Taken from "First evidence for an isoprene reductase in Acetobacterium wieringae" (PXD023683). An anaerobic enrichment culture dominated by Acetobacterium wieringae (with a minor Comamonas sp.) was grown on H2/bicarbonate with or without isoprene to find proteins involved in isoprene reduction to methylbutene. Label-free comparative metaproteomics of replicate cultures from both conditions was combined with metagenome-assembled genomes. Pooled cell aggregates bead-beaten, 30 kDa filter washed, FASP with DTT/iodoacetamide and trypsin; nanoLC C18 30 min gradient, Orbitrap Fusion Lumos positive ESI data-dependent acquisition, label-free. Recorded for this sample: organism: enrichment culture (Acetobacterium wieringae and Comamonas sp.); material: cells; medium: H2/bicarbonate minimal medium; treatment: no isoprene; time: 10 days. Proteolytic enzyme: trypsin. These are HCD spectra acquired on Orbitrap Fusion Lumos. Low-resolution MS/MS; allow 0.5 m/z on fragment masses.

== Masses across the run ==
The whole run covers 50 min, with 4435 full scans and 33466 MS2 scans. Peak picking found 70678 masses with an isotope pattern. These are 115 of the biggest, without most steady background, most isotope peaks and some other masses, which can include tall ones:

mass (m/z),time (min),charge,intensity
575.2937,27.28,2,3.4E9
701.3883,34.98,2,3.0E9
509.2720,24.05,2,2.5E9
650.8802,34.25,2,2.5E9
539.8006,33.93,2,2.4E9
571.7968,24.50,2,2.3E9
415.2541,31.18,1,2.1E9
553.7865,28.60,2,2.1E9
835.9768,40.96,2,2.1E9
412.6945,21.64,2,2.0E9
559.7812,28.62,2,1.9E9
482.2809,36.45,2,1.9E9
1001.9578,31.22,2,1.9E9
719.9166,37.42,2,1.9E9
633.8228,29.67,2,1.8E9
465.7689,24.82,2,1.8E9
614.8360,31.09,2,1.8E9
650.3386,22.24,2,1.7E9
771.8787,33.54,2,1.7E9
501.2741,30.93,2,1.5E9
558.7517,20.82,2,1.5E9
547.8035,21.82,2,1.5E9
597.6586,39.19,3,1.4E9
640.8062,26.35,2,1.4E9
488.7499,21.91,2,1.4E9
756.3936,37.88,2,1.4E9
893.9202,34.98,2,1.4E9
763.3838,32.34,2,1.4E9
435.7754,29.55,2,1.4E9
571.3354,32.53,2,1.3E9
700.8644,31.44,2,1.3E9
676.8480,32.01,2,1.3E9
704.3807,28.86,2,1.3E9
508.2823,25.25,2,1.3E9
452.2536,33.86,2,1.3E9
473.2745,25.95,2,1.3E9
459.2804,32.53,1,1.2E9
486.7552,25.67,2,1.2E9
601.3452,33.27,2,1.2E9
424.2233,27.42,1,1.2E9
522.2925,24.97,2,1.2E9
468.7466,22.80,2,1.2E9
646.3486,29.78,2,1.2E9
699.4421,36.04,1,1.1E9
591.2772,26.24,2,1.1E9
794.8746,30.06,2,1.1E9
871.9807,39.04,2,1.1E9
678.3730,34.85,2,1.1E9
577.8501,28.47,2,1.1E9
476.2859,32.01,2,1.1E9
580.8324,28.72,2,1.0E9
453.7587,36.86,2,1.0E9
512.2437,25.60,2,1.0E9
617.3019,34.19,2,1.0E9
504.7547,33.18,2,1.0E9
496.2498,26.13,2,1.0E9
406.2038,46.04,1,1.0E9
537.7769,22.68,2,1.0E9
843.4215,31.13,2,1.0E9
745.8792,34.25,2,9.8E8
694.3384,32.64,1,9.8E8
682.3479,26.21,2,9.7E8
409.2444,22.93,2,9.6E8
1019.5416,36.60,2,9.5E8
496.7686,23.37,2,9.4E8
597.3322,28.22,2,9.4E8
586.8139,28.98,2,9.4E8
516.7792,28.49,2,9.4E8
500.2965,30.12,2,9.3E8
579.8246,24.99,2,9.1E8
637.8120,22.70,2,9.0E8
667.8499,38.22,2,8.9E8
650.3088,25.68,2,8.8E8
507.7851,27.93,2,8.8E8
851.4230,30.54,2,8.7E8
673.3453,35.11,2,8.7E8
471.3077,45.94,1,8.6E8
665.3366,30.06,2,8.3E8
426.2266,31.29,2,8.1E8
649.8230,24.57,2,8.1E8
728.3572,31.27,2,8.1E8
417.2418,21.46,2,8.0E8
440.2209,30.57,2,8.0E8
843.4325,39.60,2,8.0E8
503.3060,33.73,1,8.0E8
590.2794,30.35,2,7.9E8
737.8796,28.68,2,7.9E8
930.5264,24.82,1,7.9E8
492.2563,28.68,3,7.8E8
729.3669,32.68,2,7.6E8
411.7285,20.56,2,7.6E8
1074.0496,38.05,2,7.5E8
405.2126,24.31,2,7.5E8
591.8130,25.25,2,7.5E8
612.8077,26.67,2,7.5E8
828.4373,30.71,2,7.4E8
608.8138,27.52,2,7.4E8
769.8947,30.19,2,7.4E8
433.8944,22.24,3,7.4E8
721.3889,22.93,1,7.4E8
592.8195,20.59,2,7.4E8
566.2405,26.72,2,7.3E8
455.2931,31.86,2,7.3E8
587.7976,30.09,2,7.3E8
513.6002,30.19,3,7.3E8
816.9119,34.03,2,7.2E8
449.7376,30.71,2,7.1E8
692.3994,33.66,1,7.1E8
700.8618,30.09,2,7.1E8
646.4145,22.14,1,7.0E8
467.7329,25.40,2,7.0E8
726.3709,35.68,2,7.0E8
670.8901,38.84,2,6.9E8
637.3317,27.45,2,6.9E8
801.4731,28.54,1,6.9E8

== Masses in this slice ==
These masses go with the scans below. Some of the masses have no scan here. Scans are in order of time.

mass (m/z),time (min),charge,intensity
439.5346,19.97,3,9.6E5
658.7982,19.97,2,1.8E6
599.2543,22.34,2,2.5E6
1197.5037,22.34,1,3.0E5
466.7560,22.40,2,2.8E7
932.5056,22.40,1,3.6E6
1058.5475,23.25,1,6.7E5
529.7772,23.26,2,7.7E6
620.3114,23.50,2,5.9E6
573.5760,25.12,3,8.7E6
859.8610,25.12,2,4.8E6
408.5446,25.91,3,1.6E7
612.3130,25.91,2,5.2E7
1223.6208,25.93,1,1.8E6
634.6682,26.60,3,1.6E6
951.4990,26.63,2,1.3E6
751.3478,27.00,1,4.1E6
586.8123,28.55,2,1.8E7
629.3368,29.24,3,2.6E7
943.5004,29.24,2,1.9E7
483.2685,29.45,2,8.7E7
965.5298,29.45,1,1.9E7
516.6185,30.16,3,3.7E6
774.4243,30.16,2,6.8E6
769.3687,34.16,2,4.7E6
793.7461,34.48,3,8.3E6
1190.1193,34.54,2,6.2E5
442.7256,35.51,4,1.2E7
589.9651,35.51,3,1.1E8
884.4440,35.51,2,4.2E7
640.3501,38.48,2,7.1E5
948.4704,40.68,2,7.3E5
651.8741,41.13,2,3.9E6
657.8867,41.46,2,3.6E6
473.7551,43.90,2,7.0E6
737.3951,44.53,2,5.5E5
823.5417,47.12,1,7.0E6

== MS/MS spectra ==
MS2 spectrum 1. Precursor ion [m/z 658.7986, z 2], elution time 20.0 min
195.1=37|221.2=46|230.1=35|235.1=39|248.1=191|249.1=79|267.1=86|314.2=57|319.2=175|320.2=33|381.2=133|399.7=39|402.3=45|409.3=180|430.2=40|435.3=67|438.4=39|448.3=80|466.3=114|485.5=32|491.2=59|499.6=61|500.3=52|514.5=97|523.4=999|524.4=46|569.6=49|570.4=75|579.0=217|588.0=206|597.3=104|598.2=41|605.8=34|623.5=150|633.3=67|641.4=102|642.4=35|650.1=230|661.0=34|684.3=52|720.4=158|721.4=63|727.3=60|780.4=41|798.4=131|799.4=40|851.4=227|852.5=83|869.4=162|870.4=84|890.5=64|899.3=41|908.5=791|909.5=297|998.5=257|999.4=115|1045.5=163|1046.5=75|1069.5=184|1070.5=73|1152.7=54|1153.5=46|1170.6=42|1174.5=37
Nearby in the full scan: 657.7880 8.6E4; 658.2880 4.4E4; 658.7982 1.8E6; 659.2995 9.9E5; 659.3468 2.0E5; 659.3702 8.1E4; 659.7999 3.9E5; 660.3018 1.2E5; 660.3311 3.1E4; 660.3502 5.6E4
Top candidate: AAEHGMSNAEATK
Estimated probability: 0.99
Lower-ranked matches: none
Fragment assignments: {"248.1": "y2", "319.2": "y3", "633.3": "y6", "720.4": "y7", "851.4": "y8", "908.5": "y9", "1045.5": "y10", "523.4": "y10^2", "1174.5": "y11", "588.0": "y11^2", "623.5": "y12^2", "409.3": "b4", "466.3": "b5", "597.3": "b6", "684.3": "b7", "798.4": "b8", "869.4": "b9", "998.5": "b10", "1069.5": "b11", "1170.6": "b12", "230.1": "y2-H2O", "430.2": "y4-H2O", "890.5": "y9-H2O", "514.5": "y10-H2O^2", "579.0": "y11-H2O^2", "780.4": "b8-H2O", "1152.7": "b12-H2O", "381.2": "a4", "438.4": "a5", "650.1": "precursor-H2O^2", "598.2": "b6 iso1", "721.4": "y7 iso1", "799.4": "b8 iso1", "852.5": "y8 iso1", "870.4": "b9 iso1", "909.5": "y9 iso1", "999.4": "b10 iso1", "1046.5": "y10 iso1", "1070.5": "b11 iso1"}

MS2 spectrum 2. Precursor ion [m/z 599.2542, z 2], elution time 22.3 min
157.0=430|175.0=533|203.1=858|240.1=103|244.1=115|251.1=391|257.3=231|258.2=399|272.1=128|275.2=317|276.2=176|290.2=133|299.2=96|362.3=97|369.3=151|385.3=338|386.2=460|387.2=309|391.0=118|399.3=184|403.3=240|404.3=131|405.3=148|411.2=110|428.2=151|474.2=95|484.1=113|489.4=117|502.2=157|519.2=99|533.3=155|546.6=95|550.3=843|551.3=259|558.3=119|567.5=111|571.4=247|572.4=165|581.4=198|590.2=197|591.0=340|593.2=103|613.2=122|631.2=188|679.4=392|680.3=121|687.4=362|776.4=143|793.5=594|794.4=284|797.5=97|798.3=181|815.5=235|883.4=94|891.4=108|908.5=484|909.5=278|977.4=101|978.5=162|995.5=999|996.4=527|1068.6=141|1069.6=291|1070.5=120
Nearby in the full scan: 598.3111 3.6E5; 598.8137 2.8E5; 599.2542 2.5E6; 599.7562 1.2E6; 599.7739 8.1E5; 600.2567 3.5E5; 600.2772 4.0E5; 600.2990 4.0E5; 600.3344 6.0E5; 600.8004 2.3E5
Top candidate: SDSDNEFQQK
Estimated probability: 0.99
Lower-ranked matches: none
Fragment assignments: {"275.2": "y2", "403.3": "y3", "550.3": "y4", "679.4": "y5", "793.5": "y6", "908.5": "y7", "995.5": "y8", "203.1": "b2", "290.2": "b3", "405.3": "b4", "519.2": "b5", "257.3": "y2-H2O", "258.2": "y2-NH3", "385.3": "y3-H2O", "386.2": "y3-NH3", "533.3": "y4-NH3", "776.4": "y6-NH3", "891.4": "y7-NH3", "978.5": "y8-NH3", "272.1": "b3-H2O", "502.2": "b5-NH3", "631.2": "b6-NH3", "175.0": "a2", "590.2": "precursor-H2O^2", "551.3": "y4 iso1", "680.3": "y5 iso1", "794.4": "y6 iso1", "909.5": "y7 iso1", "996.4": "y8 iso1"}

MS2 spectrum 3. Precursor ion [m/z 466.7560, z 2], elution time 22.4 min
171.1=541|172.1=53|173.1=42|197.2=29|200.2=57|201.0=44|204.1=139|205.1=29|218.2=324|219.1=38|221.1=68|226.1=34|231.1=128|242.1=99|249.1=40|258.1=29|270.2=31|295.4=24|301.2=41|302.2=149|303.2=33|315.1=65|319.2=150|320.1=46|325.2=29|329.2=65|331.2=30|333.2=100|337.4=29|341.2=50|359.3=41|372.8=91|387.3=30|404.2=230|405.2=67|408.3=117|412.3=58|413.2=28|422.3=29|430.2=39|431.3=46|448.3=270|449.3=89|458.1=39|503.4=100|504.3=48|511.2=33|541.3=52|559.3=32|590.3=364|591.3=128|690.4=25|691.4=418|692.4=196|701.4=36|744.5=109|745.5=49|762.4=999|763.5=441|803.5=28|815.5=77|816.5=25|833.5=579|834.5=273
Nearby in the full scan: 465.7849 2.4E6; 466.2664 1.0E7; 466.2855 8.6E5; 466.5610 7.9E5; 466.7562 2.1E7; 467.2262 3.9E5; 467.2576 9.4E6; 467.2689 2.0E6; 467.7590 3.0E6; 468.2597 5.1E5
Top candidate: VAATSVAEGK
Estimated probability: 0.99
Lower-ranked matches: none
Fragment assignments: {"204.1": "y2", "333.2": "y3", "404.2": "y4", "503.4": "y5", "590.3": "y6", "691.4": "y7", "762.4": "y8", "833.5": "y9", "171.1": "b2", "242.1": "b3", "430.2": "b5", "387.3": "y4-NH3", "744.5": "y8-H2O", "372.8": "y8-H2O^2", "815.5": "y9-H2O", "408.3": "y9-H2O^2", "325.2": "b4-H2O", "412.3": "b5-H2O", "511.2": "b6-H2O", "701.4": "a8", "405.2": "y4 iso1", "591.3": "y6 iso1", "692.4": "y7 iso1", "763.5": "y8 iso1", "834.5": "y9 iso1"}

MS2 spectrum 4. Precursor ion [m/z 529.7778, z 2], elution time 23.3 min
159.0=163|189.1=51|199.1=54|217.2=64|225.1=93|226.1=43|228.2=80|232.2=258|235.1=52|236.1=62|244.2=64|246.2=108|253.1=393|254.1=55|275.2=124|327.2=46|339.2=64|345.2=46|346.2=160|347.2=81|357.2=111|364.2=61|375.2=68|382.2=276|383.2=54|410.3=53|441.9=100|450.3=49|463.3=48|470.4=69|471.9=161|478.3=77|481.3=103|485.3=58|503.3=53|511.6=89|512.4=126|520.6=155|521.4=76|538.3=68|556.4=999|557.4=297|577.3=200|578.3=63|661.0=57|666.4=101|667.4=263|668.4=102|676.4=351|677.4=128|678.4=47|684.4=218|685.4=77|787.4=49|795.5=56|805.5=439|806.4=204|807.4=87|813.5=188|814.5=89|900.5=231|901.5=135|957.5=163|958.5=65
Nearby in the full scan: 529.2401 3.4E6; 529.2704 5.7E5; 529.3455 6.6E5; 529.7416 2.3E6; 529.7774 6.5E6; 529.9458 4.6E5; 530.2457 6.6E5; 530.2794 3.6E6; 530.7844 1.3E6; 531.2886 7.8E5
Top candidate: TGSEQPLAGAK
Estimated probability: 0.99
Lower-ranked matches: none
Fragment assignments: {"275.2": "y3", "346.2": "y4", "556.4": "y6", "684.4": "y7", "813.5": "y8", "900.5": "y9", "957.5": "y10", "159.0": "b2", "246.2": "b3", "375.2": "b4", "503.3": "b5", "538.3": "y6-H2O", "666.4": "y7-H2O", "667.4": "y7-NH3", "795.5": "y8-H2O", "441.9": "y9-H2O^2", "228.2": "b3-H2O", "357.2": "b4-H2O", "485.3": "b5-H2O", "557.4": "y6 iso1", "668.4": "y7-NH3 iso1", "814.5": "y8 iso1", "901.5": "y9 iso1", "958.5": "y10 iso1"}

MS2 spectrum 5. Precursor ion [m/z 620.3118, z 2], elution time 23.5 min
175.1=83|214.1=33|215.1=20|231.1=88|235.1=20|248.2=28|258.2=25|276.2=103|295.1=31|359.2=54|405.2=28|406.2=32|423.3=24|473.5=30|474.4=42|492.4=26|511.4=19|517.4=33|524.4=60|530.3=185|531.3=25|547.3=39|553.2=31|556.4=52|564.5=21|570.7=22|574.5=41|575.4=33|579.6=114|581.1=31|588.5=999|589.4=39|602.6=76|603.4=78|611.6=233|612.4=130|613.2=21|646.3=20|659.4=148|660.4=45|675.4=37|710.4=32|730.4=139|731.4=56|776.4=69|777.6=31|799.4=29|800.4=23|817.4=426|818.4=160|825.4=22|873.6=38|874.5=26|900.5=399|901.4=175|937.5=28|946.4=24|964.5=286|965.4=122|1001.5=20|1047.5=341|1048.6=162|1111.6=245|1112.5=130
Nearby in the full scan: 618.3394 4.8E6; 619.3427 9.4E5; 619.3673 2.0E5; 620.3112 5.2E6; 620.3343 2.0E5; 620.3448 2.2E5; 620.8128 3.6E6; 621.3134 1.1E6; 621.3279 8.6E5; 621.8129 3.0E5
Top candidate: KFM(ox)SAEGGLQR
Estimated probability: 0.99
Lower-ranked matches: none
Fragment assignments: {"175.1": "y1", "473.5": "y4", "530.3": "y5", "659.4": "y6", "730.4": "y7", "817.4": "y8", "964.5": "y9", "1111.6": "y10", "556.4": "y10^2", "276.2": "b2", "423.3": "b3", "710.4": "b6", "937.5": "b9", "799.4": "y8-H2O", "946.4": "y9-H2O", "258.2": "b2-H2O", "405.2": "b3-H2O", "406.2": "b3-NH3", "492.4": "b4-H2O", "1047.5": "b10-H2O", "248.2": "a2", "611.6": "precursor-H2O^2", "531.3": "y5 iso1", "660.4": "y6 iso1", "731.4": "y7 iso1", "818.4": "y8 iso1", "965.4": "y9 iso1", "1048.6": "b10-H2O iso1", "1112.5": "y10 iso1"}

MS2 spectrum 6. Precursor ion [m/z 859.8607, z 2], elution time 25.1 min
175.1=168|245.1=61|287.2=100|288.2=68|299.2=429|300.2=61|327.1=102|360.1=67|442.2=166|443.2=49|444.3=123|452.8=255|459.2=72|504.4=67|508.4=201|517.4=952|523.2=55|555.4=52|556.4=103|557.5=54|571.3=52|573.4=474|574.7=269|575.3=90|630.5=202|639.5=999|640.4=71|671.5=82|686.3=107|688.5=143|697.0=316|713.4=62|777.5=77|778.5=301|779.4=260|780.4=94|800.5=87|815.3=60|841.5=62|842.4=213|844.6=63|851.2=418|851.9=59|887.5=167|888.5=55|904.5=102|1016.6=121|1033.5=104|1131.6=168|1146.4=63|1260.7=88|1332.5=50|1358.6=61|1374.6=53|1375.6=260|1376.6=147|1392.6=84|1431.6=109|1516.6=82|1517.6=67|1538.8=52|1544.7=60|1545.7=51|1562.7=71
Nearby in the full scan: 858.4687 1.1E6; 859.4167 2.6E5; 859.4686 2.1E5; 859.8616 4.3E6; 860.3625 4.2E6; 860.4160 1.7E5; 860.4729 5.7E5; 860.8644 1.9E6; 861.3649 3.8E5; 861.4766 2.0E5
Top candidate: YYDEDESEDERLR
Estimated probability: 0.99
Lower-ranked matches: none
Fragment assignments: {"175.1": "y1", "444.3": "y3", "573.4": "y4", "688.5": "y5", "904.5": "y7", "452.8": "y7^2", "1033.5": "y8", "517.4": "y8^2", "574.7": "y9^2", "639.5": "y10^2", "1392.6": "y11", "697.0": "y11^2", "778.5": "y12^2", "327.1": "b2", "442.2": "b3", "571.3": "b4", "686.3": "b5", "815.3": "b6", "1146.4": "b9", "1431.6": "b11", "1544.7": "b12", "555.4": "y4-H2O", "556.4": "y4-NH3", "671.5": "y5-NH3", "800.5": "y6-NH3", "887.5": "y7-NH3", "1016.6": "y8-NH3", "508.4": "y8-H2O^2", "630.5": "y10-H2O^2", "1374.6": "y11-H2O", "1375.6": "y11-NH3", "1538.8": "y12-NH3", "299.2": "a2", "851.2": "precursor-H2O^2", "443.2": "b3 iso1", "888.5": "y7-NH3 iso1", "1376.6": "y11-NH3 iso1", "1545.7": "b12 iso1"}

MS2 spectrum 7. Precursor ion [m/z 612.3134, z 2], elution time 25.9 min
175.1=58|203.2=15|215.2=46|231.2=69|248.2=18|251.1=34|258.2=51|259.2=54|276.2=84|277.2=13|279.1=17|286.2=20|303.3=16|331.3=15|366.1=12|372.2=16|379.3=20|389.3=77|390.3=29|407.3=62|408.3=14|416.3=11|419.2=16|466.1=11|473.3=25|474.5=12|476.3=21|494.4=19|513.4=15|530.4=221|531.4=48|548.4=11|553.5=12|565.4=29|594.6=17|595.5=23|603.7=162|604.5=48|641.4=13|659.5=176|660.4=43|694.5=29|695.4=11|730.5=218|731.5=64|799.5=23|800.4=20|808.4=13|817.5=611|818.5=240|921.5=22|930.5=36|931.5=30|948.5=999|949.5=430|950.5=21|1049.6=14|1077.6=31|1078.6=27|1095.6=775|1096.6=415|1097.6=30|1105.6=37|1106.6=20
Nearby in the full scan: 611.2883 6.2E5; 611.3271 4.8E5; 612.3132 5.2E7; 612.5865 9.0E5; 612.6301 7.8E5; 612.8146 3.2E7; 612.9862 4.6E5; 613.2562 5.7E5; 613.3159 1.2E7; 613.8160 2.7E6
Against scan 5, this peptide measures about 16.00 Da lighter. The peaks in common include scan 5's b2, y1, y4, y5, y6, y7 and y8. Shifted by that mass: scan 5's b3 to 407.3, b6 to 694.5, b9 to 921.5, y9 to 948.5, y10 to 1095.6.
Top candidate: KFMSAEGGLQR
Estimated probability: 0.99
Lower-ranked matches: none
Fragment assignments: {"175.1": "y1", "303.3": "y2", "416.3": "y3", "473.3": "y4", "530.4": "y5", "659.5": "y6", "730.5": "y7", "817.5": "y8", "948.5": "y9", "1095.6": "y10", "276.2": "b2", "407.3": "b3", "565.4": "b5", "694.5": "b6", "808.4": "b8", "921.5": "b9", "1049.6": "b10", "799.5": "y8-H2O", "930.5": "y9-H2O", "1077.6": "y10-H2O", "258.2": "b2-H2O", "259.2": "b2-NH3", "389.3": "b3-H2O", "476.3": "b4-H2O", "379.3": "a3", "603.7": "precursor-H2O^2", "408.3": "b3 iso1", "531.4": "y5 iso1", "660.4": "y6 iso1", "695.4": "b6 iso1", "731.5": "y7 iso1", "818.5": "y8 iso1", "949.5": "y9 iso1", "1096.6": "y10 iso1"}

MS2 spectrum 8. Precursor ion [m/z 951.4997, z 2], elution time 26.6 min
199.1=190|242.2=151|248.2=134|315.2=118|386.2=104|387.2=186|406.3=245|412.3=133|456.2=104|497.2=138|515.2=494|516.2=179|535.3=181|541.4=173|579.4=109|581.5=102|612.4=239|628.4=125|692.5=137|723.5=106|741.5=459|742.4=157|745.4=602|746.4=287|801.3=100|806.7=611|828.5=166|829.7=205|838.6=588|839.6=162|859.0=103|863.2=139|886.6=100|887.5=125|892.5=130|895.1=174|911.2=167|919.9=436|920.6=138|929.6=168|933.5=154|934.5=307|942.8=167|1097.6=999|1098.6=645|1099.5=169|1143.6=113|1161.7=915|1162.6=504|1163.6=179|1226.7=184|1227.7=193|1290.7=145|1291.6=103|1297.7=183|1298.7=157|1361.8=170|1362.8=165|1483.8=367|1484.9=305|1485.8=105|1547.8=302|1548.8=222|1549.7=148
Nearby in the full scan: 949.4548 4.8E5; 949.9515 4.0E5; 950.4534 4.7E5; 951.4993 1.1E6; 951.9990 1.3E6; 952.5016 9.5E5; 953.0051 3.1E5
Top candidate: ILKGEAEPATM(ox)PIESATK
Estimated probability: 0.99
Lower-ranked matches: none
Fragment assignments: {"248.2": "y2", "406.3": "y4", "535.3": "y5", "745.4": "y7", "892.5": "y8", "1161.7": "y11", "581.5": "y11^2", "1290.7": "y12", "1361.8": "y13", "1547.8": "y15", "895.1": "y17^2", "412.3": "b4", "541.4": "b5", "612.4": "b6", "741.5": "b7", "579.4": "b11^2", "1143.6": "y11-H2O", "723.5": "b7-H2O", "199.1": "a2", "1226.7": "a12", "838.6": "y16^2 or b8", "942.8": "precursor-H2O^2", "742.4": "b7 iso1", "746.4": "y7 iso1", "1162.6": "y11 iso1", "1291.6": "y12 iso1", "1362.8": "y13 iso1", "1548.8": "y15 iso1"}

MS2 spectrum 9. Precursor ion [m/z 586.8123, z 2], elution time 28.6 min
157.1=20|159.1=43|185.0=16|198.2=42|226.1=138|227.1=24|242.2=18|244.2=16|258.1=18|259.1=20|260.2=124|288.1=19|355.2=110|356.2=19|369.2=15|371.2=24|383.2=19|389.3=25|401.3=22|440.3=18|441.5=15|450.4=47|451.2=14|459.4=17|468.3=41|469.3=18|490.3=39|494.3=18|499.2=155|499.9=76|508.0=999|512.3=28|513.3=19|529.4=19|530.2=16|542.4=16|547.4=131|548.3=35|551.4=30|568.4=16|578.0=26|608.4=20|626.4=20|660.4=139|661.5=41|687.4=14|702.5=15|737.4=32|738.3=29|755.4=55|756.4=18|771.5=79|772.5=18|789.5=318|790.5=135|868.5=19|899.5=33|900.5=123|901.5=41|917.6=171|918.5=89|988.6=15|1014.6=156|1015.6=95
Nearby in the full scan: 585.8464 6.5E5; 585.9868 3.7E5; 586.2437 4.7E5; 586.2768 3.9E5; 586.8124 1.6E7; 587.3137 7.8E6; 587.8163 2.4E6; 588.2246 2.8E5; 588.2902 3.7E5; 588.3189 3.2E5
Top candidate: ASPQELGTELK
Estimated probability: 0.99
Lower-ranked matches: none
Fragment assignments: {"260.2": "y2", "389.3": "y3", "490.3": "y4", "547.4": "y5", "660.4": "y6", "789.5": "y7", "917.6": "y8", "1014.6": "y9", "508.0": "y9^2", "551.4": "y10^2", "159.1": "b2", "626.4": "b6", "371.2": "y3-H2O", "771.5": "y7-H2O", "899.5": "y8-H2O", "900.5": "y8-NH3", "450.4": "y8-H2O^2", "608.4": "b6-H2O", "578.0": "precursor-H2O^2", "548.3": "y5 iso1", "661.5": "y6 iso1", "790.5": "y7 iso1", "901.5": "y8-NH3 iso1", "918.5": "y8 iso1", "1015.6": "y9 iso1"}

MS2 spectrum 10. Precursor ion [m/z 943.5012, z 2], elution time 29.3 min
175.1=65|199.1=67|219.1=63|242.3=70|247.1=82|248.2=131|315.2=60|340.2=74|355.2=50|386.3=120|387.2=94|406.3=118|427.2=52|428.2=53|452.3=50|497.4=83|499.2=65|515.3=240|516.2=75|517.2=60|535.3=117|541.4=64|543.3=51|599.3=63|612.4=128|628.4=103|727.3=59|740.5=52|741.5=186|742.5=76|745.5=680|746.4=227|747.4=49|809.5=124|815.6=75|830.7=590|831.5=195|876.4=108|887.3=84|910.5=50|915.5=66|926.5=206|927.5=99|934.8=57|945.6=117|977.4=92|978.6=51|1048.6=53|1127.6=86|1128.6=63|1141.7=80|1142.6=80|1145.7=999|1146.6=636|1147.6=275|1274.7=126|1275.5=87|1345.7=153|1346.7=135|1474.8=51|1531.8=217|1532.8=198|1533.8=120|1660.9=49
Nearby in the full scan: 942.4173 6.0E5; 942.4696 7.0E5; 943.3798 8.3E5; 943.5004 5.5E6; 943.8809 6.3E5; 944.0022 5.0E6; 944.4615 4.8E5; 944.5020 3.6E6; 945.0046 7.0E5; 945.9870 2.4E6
Relative to scan 8, the neutral mass is about 16.00 Da lighter. The peaks in common include scan 8's b5, b6, b7, y2, y4, y5 and y7. Moved by the same mass: scan 8's y8 to 876.4, y11 to 1145.7, y12 to 1274.7, y13 to 1345.7, y15 to 1531.8.
Top candidate: ILKGEAEPATMPIESATK
Estimated probability: 0.99
Lower-ranked matches: none
Fragment assignments: {"248.2": "y2", "406.3": "y4", "535.3": "y5", "745.5": "y7", "876.4": "y8", "977.4": "y9", "1048.6": "y10", "1145.7": "y11", "1274.7": "y12", "1345.7": "y13", "1474.8": "y14", "1531.8": "y15", "830.7": "y16^2", "887.3": "y17^2", "355.2": "b3", "541.4": "b5", "612.4": "b6", "741.5": "b7", "1141.7": "b11", "1127.6": "y11-H2O", "199.1": "a2", "742.5": "b7 iso1", "746.4": "y7 iso1", "1146.6": "y11 iso1", "1275.5": "y12 iso1", "1346.7": "y13 iso1", "1532.8": "y15 iso1"}

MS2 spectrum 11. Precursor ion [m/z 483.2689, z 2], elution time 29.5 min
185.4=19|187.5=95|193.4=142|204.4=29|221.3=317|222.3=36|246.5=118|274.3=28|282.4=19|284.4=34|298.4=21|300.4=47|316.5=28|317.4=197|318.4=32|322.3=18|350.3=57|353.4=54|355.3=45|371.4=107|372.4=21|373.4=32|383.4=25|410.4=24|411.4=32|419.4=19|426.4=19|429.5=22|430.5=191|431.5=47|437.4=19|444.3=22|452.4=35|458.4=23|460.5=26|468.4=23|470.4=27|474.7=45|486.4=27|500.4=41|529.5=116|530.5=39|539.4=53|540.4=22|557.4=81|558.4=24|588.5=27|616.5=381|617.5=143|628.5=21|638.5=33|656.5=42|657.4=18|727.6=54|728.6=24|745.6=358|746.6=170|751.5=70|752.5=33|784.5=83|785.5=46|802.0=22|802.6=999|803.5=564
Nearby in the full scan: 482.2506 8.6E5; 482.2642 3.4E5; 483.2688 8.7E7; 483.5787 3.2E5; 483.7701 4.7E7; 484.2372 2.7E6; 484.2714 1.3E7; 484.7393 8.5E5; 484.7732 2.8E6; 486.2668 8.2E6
Top candidate: YGESVLAVK
Estimated probability: 0.99
Lower-ranked matches: none
Fragment assignments: {"246.5": "y2", "317.4": "y3", "430.5": "y4", "529.5": "y5", "616.5": "y6", "745.6": "y7", "802.6": "y8", "221.3": "b2", "350.3": "b3", "437.4": "b4", "727.6": "y7-H2O", "784.5": "y8-H2O", "419.4": "b4-H2O", "322.3": "a3", "431.5": "y4 iso1", "530.5": "y5 iso1", "617.5": "y6 iso1", "746.6": "y7 iso1", "803.5": "y8 iso1"}

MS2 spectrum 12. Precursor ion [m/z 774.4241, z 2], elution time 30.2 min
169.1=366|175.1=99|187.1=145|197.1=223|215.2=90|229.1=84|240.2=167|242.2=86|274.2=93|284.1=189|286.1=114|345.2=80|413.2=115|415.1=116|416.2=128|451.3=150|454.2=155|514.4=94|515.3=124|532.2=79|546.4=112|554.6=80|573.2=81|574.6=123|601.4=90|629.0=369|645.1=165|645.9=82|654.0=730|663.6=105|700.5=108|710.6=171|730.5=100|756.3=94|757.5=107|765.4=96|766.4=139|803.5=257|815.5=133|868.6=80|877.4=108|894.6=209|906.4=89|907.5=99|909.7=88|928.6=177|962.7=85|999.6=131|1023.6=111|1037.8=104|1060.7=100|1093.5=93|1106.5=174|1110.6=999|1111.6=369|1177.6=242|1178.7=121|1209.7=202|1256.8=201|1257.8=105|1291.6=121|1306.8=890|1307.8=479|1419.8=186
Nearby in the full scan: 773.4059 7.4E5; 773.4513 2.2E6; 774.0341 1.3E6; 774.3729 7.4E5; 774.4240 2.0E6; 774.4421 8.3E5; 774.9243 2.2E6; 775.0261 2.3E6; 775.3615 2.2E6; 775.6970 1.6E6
Top candidate: KIPVSEQTVDLYR
Estimated probability: 0.99
Lower-ranked matches: none
Fragment assignments: {"175.1": "y1", "451.3": "y3", "766.4": "y6", "894.6": "y7", "1023.6": "y8", "1110.6": "y9", "1209.7": "y10", "1306.8": "y11", "654.0": "y11^2", "1419.8": "y12", "710.6": "y12^2", "242.2": "b2", "1111.6": "y9 iso1", "1307.8": "y11 iso1"}

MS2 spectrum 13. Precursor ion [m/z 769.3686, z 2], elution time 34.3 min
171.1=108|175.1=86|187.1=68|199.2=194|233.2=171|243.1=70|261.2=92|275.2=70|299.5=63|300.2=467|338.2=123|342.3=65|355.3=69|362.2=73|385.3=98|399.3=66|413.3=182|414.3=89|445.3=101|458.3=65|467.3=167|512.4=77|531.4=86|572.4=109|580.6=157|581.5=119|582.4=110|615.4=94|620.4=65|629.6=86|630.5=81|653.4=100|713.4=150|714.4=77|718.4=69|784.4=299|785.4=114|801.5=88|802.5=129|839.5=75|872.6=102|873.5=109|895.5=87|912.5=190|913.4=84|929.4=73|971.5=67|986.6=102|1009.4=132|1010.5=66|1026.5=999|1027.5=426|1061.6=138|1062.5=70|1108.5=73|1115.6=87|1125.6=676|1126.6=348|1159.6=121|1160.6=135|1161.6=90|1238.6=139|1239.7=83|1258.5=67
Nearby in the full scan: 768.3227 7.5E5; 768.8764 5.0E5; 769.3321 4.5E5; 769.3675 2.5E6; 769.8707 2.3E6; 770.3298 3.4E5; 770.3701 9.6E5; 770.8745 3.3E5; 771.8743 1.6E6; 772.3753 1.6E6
Top candidate: ADLLVNQAMDEYR
Estimated probability: 0.99
Lower-ranked matches: none
Fragment assignments: {"175.1": "y1", "338.2": "y2", "467.3": "y3", "713.4": "y5", "784.4": "y6", "912.5": "y7", "1026.5": "y8", "1125.6": "y9", "1238.6": "y10", "187.1": "b2", "300.2": "b3", "413.3": "b4", "512.4": "b5", "1009.4": "y8-NH3", "1108.5": "y9-NH3", "385.3": "a4", "714.4": "y5 iso1", "785.4": "y6 iso1", "913.4": "y7 iso1", "1010.5": "y8-NH3 iso1", "1027.5": "y8 iso1", "1126.6": "y9 iso1", "1239.7": "y10 iso1"}

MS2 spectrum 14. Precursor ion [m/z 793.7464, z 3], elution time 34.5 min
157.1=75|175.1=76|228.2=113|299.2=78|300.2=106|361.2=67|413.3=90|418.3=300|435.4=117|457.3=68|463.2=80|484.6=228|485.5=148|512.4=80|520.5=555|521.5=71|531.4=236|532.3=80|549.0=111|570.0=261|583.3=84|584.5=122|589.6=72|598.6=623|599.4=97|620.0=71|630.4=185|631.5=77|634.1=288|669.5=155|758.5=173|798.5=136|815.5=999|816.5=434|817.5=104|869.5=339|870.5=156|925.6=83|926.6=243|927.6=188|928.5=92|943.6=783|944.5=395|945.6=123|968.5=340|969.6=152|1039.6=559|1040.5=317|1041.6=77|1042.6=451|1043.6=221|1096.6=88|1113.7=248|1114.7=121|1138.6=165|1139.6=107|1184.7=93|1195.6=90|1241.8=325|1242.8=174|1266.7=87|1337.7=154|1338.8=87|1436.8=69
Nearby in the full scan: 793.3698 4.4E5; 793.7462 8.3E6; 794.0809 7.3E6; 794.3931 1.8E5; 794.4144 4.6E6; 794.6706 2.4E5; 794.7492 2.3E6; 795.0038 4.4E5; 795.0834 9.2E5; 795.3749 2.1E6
Top candidate: KDVNPDEAVAVGAAVQGQVLGGER
Estimated probability: 0.99
Lower-ranked matches: none
Fragment assignments: {"175.1": "y1", "361.2": "y3", "418.3": "y4", "531.4": "y5", "630.4": "y6", "758.5": "y7", "815.5": "y8", "943.6": "y9", "1042.6": "y10", "1113.7": "y11", "1184.7": "y12", "1241.8": "y13", "457.3": "b4", "798.5": "b7", "869.5": "b8", "435.4": "b8^2", "968.5": "b9", "1039.6": "b10", "520.5": "b10^2", "1138.6": "b11", "570.0": "b11^2", "1195.6": "b12", "598.6": "b12^2", "1266.7": "b13", "634.1": "b13^2", "1337.7": "b14", "669.5": "b14^2", "1436.8": "b15", "157.1": "y1-H2O", "926.6": "y9-NH3", "1096.6": "y11-NH3", "589.6": "b12-H2O^2", "532.3": "y5 iso1", "631.5": "y6 iso1", "816.5": "y8 iso1", "870.5": "b8 iso1", "944.5": "y9 iso1", "969.6": "b9 iso1", "1040.5": "b10 iso1", "1043.6": "y10 iso1", "1114.7": "y11 iso1", "1139.6": "b11 iso1", "1242.8": "y13 iso1", "1338.8": "b14 iso1"}

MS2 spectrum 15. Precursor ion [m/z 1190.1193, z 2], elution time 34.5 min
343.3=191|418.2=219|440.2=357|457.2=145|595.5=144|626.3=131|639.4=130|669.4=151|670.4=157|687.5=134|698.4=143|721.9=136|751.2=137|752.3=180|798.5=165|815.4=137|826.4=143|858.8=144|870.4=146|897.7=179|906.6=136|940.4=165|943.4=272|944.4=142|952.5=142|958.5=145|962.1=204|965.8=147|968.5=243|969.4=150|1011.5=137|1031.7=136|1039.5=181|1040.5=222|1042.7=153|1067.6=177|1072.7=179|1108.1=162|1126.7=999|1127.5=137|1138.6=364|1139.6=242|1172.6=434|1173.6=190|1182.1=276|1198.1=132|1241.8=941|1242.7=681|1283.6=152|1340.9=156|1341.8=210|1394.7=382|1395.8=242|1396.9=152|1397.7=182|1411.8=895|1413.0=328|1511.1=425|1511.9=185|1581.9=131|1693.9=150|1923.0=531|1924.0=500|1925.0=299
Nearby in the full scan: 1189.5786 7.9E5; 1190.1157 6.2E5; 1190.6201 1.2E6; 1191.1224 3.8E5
The same neutral mass as scan 14, at another charge and at about the same time. Shared peaks include that scan's b9, b10, b11, y4, y8, y9, y10 and y13.
Top candidate: KDVNPDEAVAVGAAVQGQVLGGER
Estimated probability: 0.99
Lower-ranked matches: none
Fragment assignments: {"418.2": "y4", "815.4": "y8", "943.4": "y9", "1042.7": "y10", "1241.8": "y13", "1340.9": "y14", "1411.8": "y15", "1511.1": "y16", "1581.9": "y17", "1923.0": "y20", "962.1": "y20^2", "343.3": "b3", "457.2": "b4", "669.4": "b6", "968.5": "b9", "1039.5": "b10", "1138.6": "b11", "1693.9": "y18-NH3", "440.2": "b4-NH3", "940.4": "a9", "1011.5": "a10", "798.5": "b7 or y8-NH3", "944.4": "y9 iso1", "969.4": "b9 iso1", "1139.6": "b11 iso1", "1242.7": "y13 iso1", "1413.0": "y15 iso1", "1511.9": "y16 iso1", "1924.0": "y20 iso1"}

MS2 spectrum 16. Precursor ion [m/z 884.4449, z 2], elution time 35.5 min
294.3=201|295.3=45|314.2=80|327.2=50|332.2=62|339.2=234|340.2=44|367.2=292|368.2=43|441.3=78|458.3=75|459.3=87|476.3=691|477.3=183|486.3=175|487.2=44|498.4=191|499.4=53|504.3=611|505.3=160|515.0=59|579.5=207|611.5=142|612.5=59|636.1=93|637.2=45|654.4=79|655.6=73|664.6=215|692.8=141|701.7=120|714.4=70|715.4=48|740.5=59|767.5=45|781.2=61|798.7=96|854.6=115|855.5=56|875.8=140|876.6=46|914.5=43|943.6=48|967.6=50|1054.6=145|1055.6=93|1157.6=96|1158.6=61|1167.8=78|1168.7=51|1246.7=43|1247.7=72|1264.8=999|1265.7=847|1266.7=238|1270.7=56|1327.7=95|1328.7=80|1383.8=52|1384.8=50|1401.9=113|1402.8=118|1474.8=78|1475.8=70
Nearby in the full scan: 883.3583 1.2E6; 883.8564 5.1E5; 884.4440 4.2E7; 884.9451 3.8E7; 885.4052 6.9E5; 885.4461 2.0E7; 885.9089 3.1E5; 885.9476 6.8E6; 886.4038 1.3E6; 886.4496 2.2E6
Top candidate: GDGHHPLSINELGFFK
Estimated probability: 0.99
Lower-ranked matches: none
Fragment assignments: {"294.3": "y2", "441.3": "y3", "498.4": "y4", "611.5": "y5", "740.5": "y6", "854.6": "y7", "967.6": "y8", "1054.6": "y9", "1167.8": "y10", "1264.8": "y11", "1401.9": "y12", "701.7": "y12^2", "798.7": "y14^2", "367.2": "b4", "504.3": "b5", "714.4": "b7", "914.5": "b9", "1157.6": "b11", "579.5": "b11^2", "1270.7": "b12", "636.1": "b12^2", "1327.7": "b13", "664.6": "b13^2", "1474.8": "b14", "1246.7": "y11-H2O", "1247.7": "y11-NH3", "1383.8": "y12-H2O", "486.3": "b5-H2O", "339.2": "a4", "476.3": "a5", "875.8": "precursor-H2O^2", "368.2": "b4 iso1", "499.4": "y4 iso1", "505.3": "b5 iso1", "612.5": "y5 iso1", "855.5": "y7 iso1", "1055.6": "y9 iso1", "1158.6": "b11 iso1", "1168.7": "y10 iso1", "1265.7": "y11 iso1", "1328.7": "b13 iso1", "1402.8": "y12 iso1", "1475.8": "b14 iso1"}

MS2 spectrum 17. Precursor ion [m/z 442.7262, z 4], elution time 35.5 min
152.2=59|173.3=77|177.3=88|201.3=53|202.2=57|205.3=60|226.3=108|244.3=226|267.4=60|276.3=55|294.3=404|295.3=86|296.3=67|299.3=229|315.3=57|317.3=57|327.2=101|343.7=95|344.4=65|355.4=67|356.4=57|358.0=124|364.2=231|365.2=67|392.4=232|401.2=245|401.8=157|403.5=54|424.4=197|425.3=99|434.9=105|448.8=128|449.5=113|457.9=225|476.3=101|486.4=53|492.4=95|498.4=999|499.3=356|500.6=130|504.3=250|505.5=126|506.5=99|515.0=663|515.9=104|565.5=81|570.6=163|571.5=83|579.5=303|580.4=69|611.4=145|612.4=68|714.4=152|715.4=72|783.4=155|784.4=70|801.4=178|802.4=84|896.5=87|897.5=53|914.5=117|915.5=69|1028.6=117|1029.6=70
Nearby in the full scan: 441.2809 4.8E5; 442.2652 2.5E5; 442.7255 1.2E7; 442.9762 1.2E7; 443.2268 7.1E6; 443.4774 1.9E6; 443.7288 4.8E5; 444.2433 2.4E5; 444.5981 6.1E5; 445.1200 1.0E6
The same neutral mass as scan 16, in a different charge state and at about the same time. Recurring here: scan 16's b5, b7, b9, b11^2, y2, y4 and y5.
Top candidate: GDGHHPLSINELGFFK
Estimated probability: 0.99
Lower-ranked matches: none
Fragment assignments: {"294.3": "y2", "498.4": "y4", "611.4": "y5", "504.3": "b5", "714.4": "b7", "358.0": "b7^2", "801.4": "b8", "401.2": "b8^2", "914.5": "b9", "457.9": "b9^2", "1028.6": "b10", "515.0": "b10^2", "579.5": "b11^2", "276.3": "y2-H2O", "783.4": "b8-H2O", "392.4": "b8-H2O^2", "896.5": "b9-H2O", "448.8": "b9-H2O^2", "202.2": "a3", "476.3": "a5", "499.3": "y4 iso1", "612.4": "y5 iso1", "715.4": "b7 iso1", "784.4": "b8-H2O iso1", "802.4": "b8 iso1", "897.5": "b9-H2O iso1", "915.5": "b9 iso1", "1029.6": "b10 iso1"}

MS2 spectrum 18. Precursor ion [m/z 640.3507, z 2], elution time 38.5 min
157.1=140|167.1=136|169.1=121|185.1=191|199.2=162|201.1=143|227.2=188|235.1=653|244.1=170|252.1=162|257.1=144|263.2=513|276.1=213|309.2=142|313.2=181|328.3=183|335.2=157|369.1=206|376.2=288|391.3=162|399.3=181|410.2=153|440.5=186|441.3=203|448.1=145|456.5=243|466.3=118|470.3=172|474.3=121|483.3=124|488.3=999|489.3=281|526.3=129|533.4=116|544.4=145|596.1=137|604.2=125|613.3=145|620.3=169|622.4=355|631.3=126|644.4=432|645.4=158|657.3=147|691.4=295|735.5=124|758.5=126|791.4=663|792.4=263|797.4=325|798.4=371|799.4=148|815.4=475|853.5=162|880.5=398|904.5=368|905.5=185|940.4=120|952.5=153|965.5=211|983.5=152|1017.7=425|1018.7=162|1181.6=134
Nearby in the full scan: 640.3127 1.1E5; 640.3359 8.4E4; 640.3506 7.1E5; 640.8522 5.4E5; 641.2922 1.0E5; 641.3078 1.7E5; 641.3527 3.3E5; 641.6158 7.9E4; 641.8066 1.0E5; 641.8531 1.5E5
Top candidate: YVILFGVPDEK
Estimated probability: 0.99
Lower-ranked matches: none
Fragment assignments: {"276.1": "y2", "391.3": "y3", "488.3": "y4", "644.4": "y6", "791.4": "y7", "904.5": "y8", "1017.7": "y9", "263.2": "b2", "376.2": "b3", "470.3": "y4-H2O", "235.1": "a2", "631.3": "precursor-H2O^2", "645.4": "y6 iso1", "905.5": "y8 iso1", "1018.7": "y9 iso1"}

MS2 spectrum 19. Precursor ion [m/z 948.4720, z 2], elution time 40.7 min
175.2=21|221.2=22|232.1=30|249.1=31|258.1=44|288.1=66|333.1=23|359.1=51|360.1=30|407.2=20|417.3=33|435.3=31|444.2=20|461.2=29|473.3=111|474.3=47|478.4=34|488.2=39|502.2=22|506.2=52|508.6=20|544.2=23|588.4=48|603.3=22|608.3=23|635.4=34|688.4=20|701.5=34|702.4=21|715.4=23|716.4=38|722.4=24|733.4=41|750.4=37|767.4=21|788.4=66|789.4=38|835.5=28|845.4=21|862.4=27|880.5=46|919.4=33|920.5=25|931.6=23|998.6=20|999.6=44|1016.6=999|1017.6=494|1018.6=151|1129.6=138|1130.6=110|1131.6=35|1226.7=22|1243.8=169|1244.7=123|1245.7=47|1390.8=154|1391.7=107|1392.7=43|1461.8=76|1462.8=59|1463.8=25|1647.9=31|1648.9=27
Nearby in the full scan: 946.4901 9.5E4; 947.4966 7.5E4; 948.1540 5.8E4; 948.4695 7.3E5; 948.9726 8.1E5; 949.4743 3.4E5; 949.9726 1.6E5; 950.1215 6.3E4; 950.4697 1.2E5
Top candidate: FTGEAFNLPMSLDLQGR
Estimated probability: 0.99
Lower-ranked matches: none
Fragment assignments: {"175.2": "y1", "473.3": "y4", "588.4": "y5", "701.5": "y6", "788.4": "y7", "919.4": "y8", "1016.6": "y9", "1129.6": "y10", "1243.8": "y11", "1390.8": "y12", "1461.8": "y13", "249.1": "b2", "435.3": "b4", "506.2": "b5", "767.4": "b7", "880.5": "b8", "998.6": "y9-H2O", "999.6": "y9-NH3", "1226.7": "y11-NH3", "288.1": "b3-H2O", "417.3": "b4-H2O", "488.2": "b5-H2O", "635.4": "b6-H2O", "750.4": "b7-NH3", "862.4": "b8-H2O", "221.2": "a2", "407.2": "a4", "478.4": "a5", "474.3": "y4 iso1", "789.4": "y7 iso1", "1017.6": "y9 iso1", "1130.6": "y10 iso1", "1244.7": "y11 iso1", "1391.7": "y12 iso1", "1462.8": "y13 iso1"}

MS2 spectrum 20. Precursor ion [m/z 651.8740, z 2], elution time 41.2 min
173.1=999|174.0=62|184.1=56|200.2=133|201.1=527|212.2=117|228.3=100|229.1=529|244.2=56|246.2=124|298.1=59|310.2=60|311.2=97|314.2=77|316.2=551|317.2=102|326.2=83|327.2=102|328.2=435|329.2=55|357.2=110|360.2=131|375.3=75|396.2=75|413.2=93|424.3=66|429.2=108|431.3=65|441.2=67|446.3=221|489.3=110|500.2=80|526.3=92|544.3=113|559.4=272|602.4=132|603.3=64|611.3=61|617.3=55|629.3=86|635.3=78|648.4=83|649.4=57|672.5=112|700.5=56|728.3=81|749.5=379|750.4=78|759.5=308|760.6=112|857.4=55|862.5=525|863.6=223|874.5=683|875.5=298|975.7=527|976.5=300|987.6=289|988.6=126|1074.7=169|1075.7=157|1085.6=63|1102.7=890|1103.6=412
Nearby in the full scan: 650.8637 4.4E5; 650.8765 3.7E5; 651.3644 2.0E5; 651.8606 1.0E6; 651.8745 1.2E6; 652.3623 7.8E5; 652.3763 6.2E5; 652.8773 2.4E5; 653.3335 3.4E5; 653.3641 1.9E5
Top candidate: NNVLLFLENVK
Estimated probability: 0.99
Lower-ranked matches: none
Fragment assignments: {"246.2": "y2", "360.2": "y3", "489.3": "y4", "602.4": "y5", "749.5": "y6", "375.3": "y6^2", "862.5": "y7", "975.7": "y8", "1074.7": "y9", "229.1": "b2", "328.2": "b3", "441.2": "b4", "228.3": "y2-H2O", "212.2": "b2-NH3", "310.2": "b3-H2O", "311.2": "b3-NH3", "424.3": "b4-NH3", "201.1": "a2", "413.2": "a4", "526.3": "a5", "603.3": "y5 iso1", "750.4": "y6 iso1", "863.6": "y7 iso1", "976.5": "y8 iso1"}

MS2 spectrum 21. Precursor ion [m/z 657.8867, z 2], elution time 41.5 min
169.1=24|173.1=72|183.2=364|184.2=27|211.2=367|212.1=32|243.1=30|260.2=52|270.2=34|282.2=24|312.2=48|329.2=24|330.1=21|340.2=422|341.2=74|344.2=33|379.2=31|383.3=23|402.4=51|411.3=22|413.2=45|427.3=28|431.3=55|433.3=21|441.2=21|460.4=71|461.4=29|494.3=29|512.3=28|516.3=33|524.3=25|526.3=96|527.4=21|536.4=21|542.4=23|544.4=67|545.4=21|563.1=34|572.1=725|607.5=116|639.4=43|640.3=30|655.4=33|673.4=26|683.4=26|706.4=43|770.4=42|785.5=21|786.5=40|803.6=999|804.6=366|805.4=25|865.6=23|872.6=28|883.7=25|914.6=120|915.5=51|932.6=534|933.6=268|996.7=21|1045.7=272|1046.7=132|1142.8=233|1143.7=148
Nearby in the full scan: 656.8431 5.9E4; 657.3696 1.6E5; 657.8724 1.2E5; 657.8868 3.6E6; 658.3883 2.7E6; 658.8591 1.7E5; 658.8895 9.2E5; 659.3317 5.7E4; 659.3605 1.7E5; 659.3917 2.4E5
Top candidate: TAPLEPVFSILK
Estimated probability: 0.99
Lower-ranked matches: none
Fragment assignments: {"260.2": "y2", "460.4": "y4", "607.5": "y5", "706.4": "y6", "803.6": "y7", "402.4": "y7^2", "932.6": "y8", "1045.7": "y9", "1142.8": "y10", "572.1": "y10^2", "173.1": "b2", "270.2": "b3", "383.3": "b4", "512.3": "b5", "243.1": "y2-NH3", "785.5": "y7-H2O", "786.5": "y7-NH3", "494.3": "b5-H2O", "914.6": "y8-H2O or a9", "461.4": "y4 iso1", "804.6": "y7 iso1", "933.6": "y8 iso1", "1046.7": "y9 iso1", "1143.7": "y10 iso1"}

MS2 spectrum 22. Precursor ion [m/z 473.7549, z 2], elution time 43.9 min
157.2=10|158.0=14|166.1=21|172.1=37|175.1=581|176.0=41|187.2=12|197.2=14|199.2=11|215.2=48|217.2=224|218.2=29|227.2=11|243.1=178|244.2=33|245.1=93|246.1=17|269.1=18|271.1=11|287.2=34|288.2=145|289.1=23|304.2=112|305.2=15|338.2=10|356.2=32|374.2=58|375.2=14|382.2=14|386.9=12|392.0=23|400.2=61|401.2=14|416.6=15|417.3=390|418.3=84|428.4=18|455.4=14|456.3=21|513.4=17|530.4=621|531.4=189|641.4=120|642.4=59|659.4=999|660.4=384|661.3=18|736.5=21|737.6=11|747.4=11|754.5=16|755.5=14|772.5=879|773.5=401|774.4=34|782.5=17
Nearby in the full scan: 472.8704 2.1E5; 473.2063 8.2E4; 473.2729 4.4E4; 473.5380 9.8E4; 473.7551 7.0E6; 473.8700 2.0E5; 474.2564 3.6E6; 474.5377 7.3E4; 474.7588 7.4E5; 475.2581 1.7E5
Top candidate: DGMLIEIR
Estimated probability: 0.35
Lower-ranked matches: SSNQLLER, probability 0.20; DGMLIIER, probability 0.10; RMKNQNR, probability 0.10
Fragment assignments (first sequence): {"175.1": "y1", "288.2": "y2", "417.3": "y3", "530.4": "y4", "304.2": "b3", "659.4": "b6", "772.5": "b7", "641.4": "b6-H2O", "418.3": "y3 iso1", "531.4": "y4 iso1", "642.4": "b6-H2O iso1", "660.4": "b6 iso1", "773.5": "b7 iso1"}

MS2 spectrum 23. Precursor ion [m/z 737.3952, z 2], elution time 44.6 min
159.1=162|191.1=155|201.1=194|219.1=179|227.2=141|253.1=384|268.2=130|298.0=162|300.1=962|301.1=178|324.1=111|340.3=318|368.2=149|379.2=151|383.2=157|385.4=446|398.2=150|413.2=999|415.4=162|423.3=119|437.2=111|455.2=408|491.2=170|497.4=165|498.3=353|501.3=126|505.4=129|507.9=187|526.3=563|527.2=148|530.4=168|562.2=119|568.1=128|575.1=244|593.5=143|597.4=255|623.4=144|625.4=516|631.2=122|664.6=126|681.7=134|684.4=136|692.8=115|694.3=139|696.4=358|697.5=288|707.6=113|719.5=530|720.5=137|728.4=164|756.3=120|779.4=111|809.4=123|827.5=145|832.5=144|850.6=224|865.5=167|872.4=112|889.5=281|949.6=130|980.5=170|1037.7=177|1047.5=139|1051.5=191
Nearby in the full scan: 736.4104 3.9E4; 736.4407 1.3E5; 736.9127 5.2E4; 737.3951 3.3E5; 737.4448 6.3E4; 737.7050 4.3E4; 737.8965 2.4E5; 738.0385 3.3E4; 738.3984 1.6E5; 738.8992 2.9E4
Top candidate: LADIIPIEDAVAFS
Estimated probability: 0.99
Lower-ranked matches: none
Fragment assignments: {"253.1": "y2", "324.1": "y3", "423.3": "y4", "300.1": "b3", "413.2": "b4", "526.3": "b5", "623.4": "b6", "865.5": "b8", "980.5": "b9", "1051.5": "b10", "498.3": "a5", "728.4": "precursor-H2O^2", "527.2": "b5 iso1"}

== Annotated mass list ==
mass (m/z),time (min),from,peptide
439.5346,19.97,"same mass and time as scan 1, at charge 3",AAEHGMSNAEATK
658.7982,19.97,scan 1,AAEHGMSNAEATK
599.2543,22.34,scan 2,SDSDNEFQQK
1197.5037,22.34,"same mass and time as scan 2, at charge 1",SDSDNEFQQK
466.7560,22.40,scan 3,VAATSVAEGK
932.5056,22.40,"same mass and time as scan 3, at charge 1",VAATSVAEGK
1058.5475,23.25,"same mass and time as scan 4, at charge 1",TGSEQPLAGAK
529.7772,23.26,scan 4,TGSEQPLAGAK
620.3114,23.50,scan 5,KFM(ox)SAEGGLQR
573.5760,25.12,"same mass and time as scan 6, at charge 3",YYDEDESEDERLR
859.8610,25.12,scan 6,YYDEDESEDERLR
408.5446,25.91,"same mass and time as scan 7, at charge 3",KFMSAEGGLQR
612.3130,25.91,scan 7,KFMSAEGGLQR
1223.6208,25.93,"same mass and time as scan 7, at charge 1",KFMSAEGGLQR
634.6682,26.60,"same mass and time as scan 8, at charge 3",ILKGEAEPATM(ox)PIESATK
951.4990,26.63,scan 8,ILKGEAEPATM(ox)PIESATK
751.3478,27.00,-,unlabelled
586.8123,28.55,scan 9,ASPQELGTELK
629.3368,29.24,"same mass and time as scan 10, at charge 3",ILKGEAEPATMPIESATK
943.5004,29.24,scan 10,ILKGEAEPATMPIESATK
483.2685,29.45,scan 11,YGESVLAVK
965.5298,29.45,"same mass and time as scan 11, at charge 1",YGESVLAVK
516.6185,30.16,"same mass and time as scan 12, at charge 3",KIPVSEQTVDLYR
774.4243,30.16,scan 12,KIPVSEQTVDLYR
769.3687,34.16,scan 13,ADLLVNQAMDEYR
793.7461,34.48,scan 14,KDVNPDEAVAVGAAVQGQVLGGER
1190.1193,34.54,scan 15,KDVNPDEAVAVGAAVQGQVLGGER
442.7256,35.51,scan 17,GDGHHPLSINELGFFK
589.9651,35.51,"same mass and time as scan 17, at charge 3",GDGHHPLSINELGFFK
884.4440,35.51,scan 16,GDGHHPLSINELGFFK
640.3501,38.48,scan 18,YVILFGVPDEK
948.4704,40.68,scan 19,FTGEAFNLPMSLDLQGR
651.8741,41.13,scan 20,NNVLLFLENVK
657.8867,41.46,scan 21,TAPLEPVFSILK
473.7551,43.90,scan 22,DGMLIEIR (only a guess)
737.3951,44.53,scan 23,LADIIPIEDAVAFS
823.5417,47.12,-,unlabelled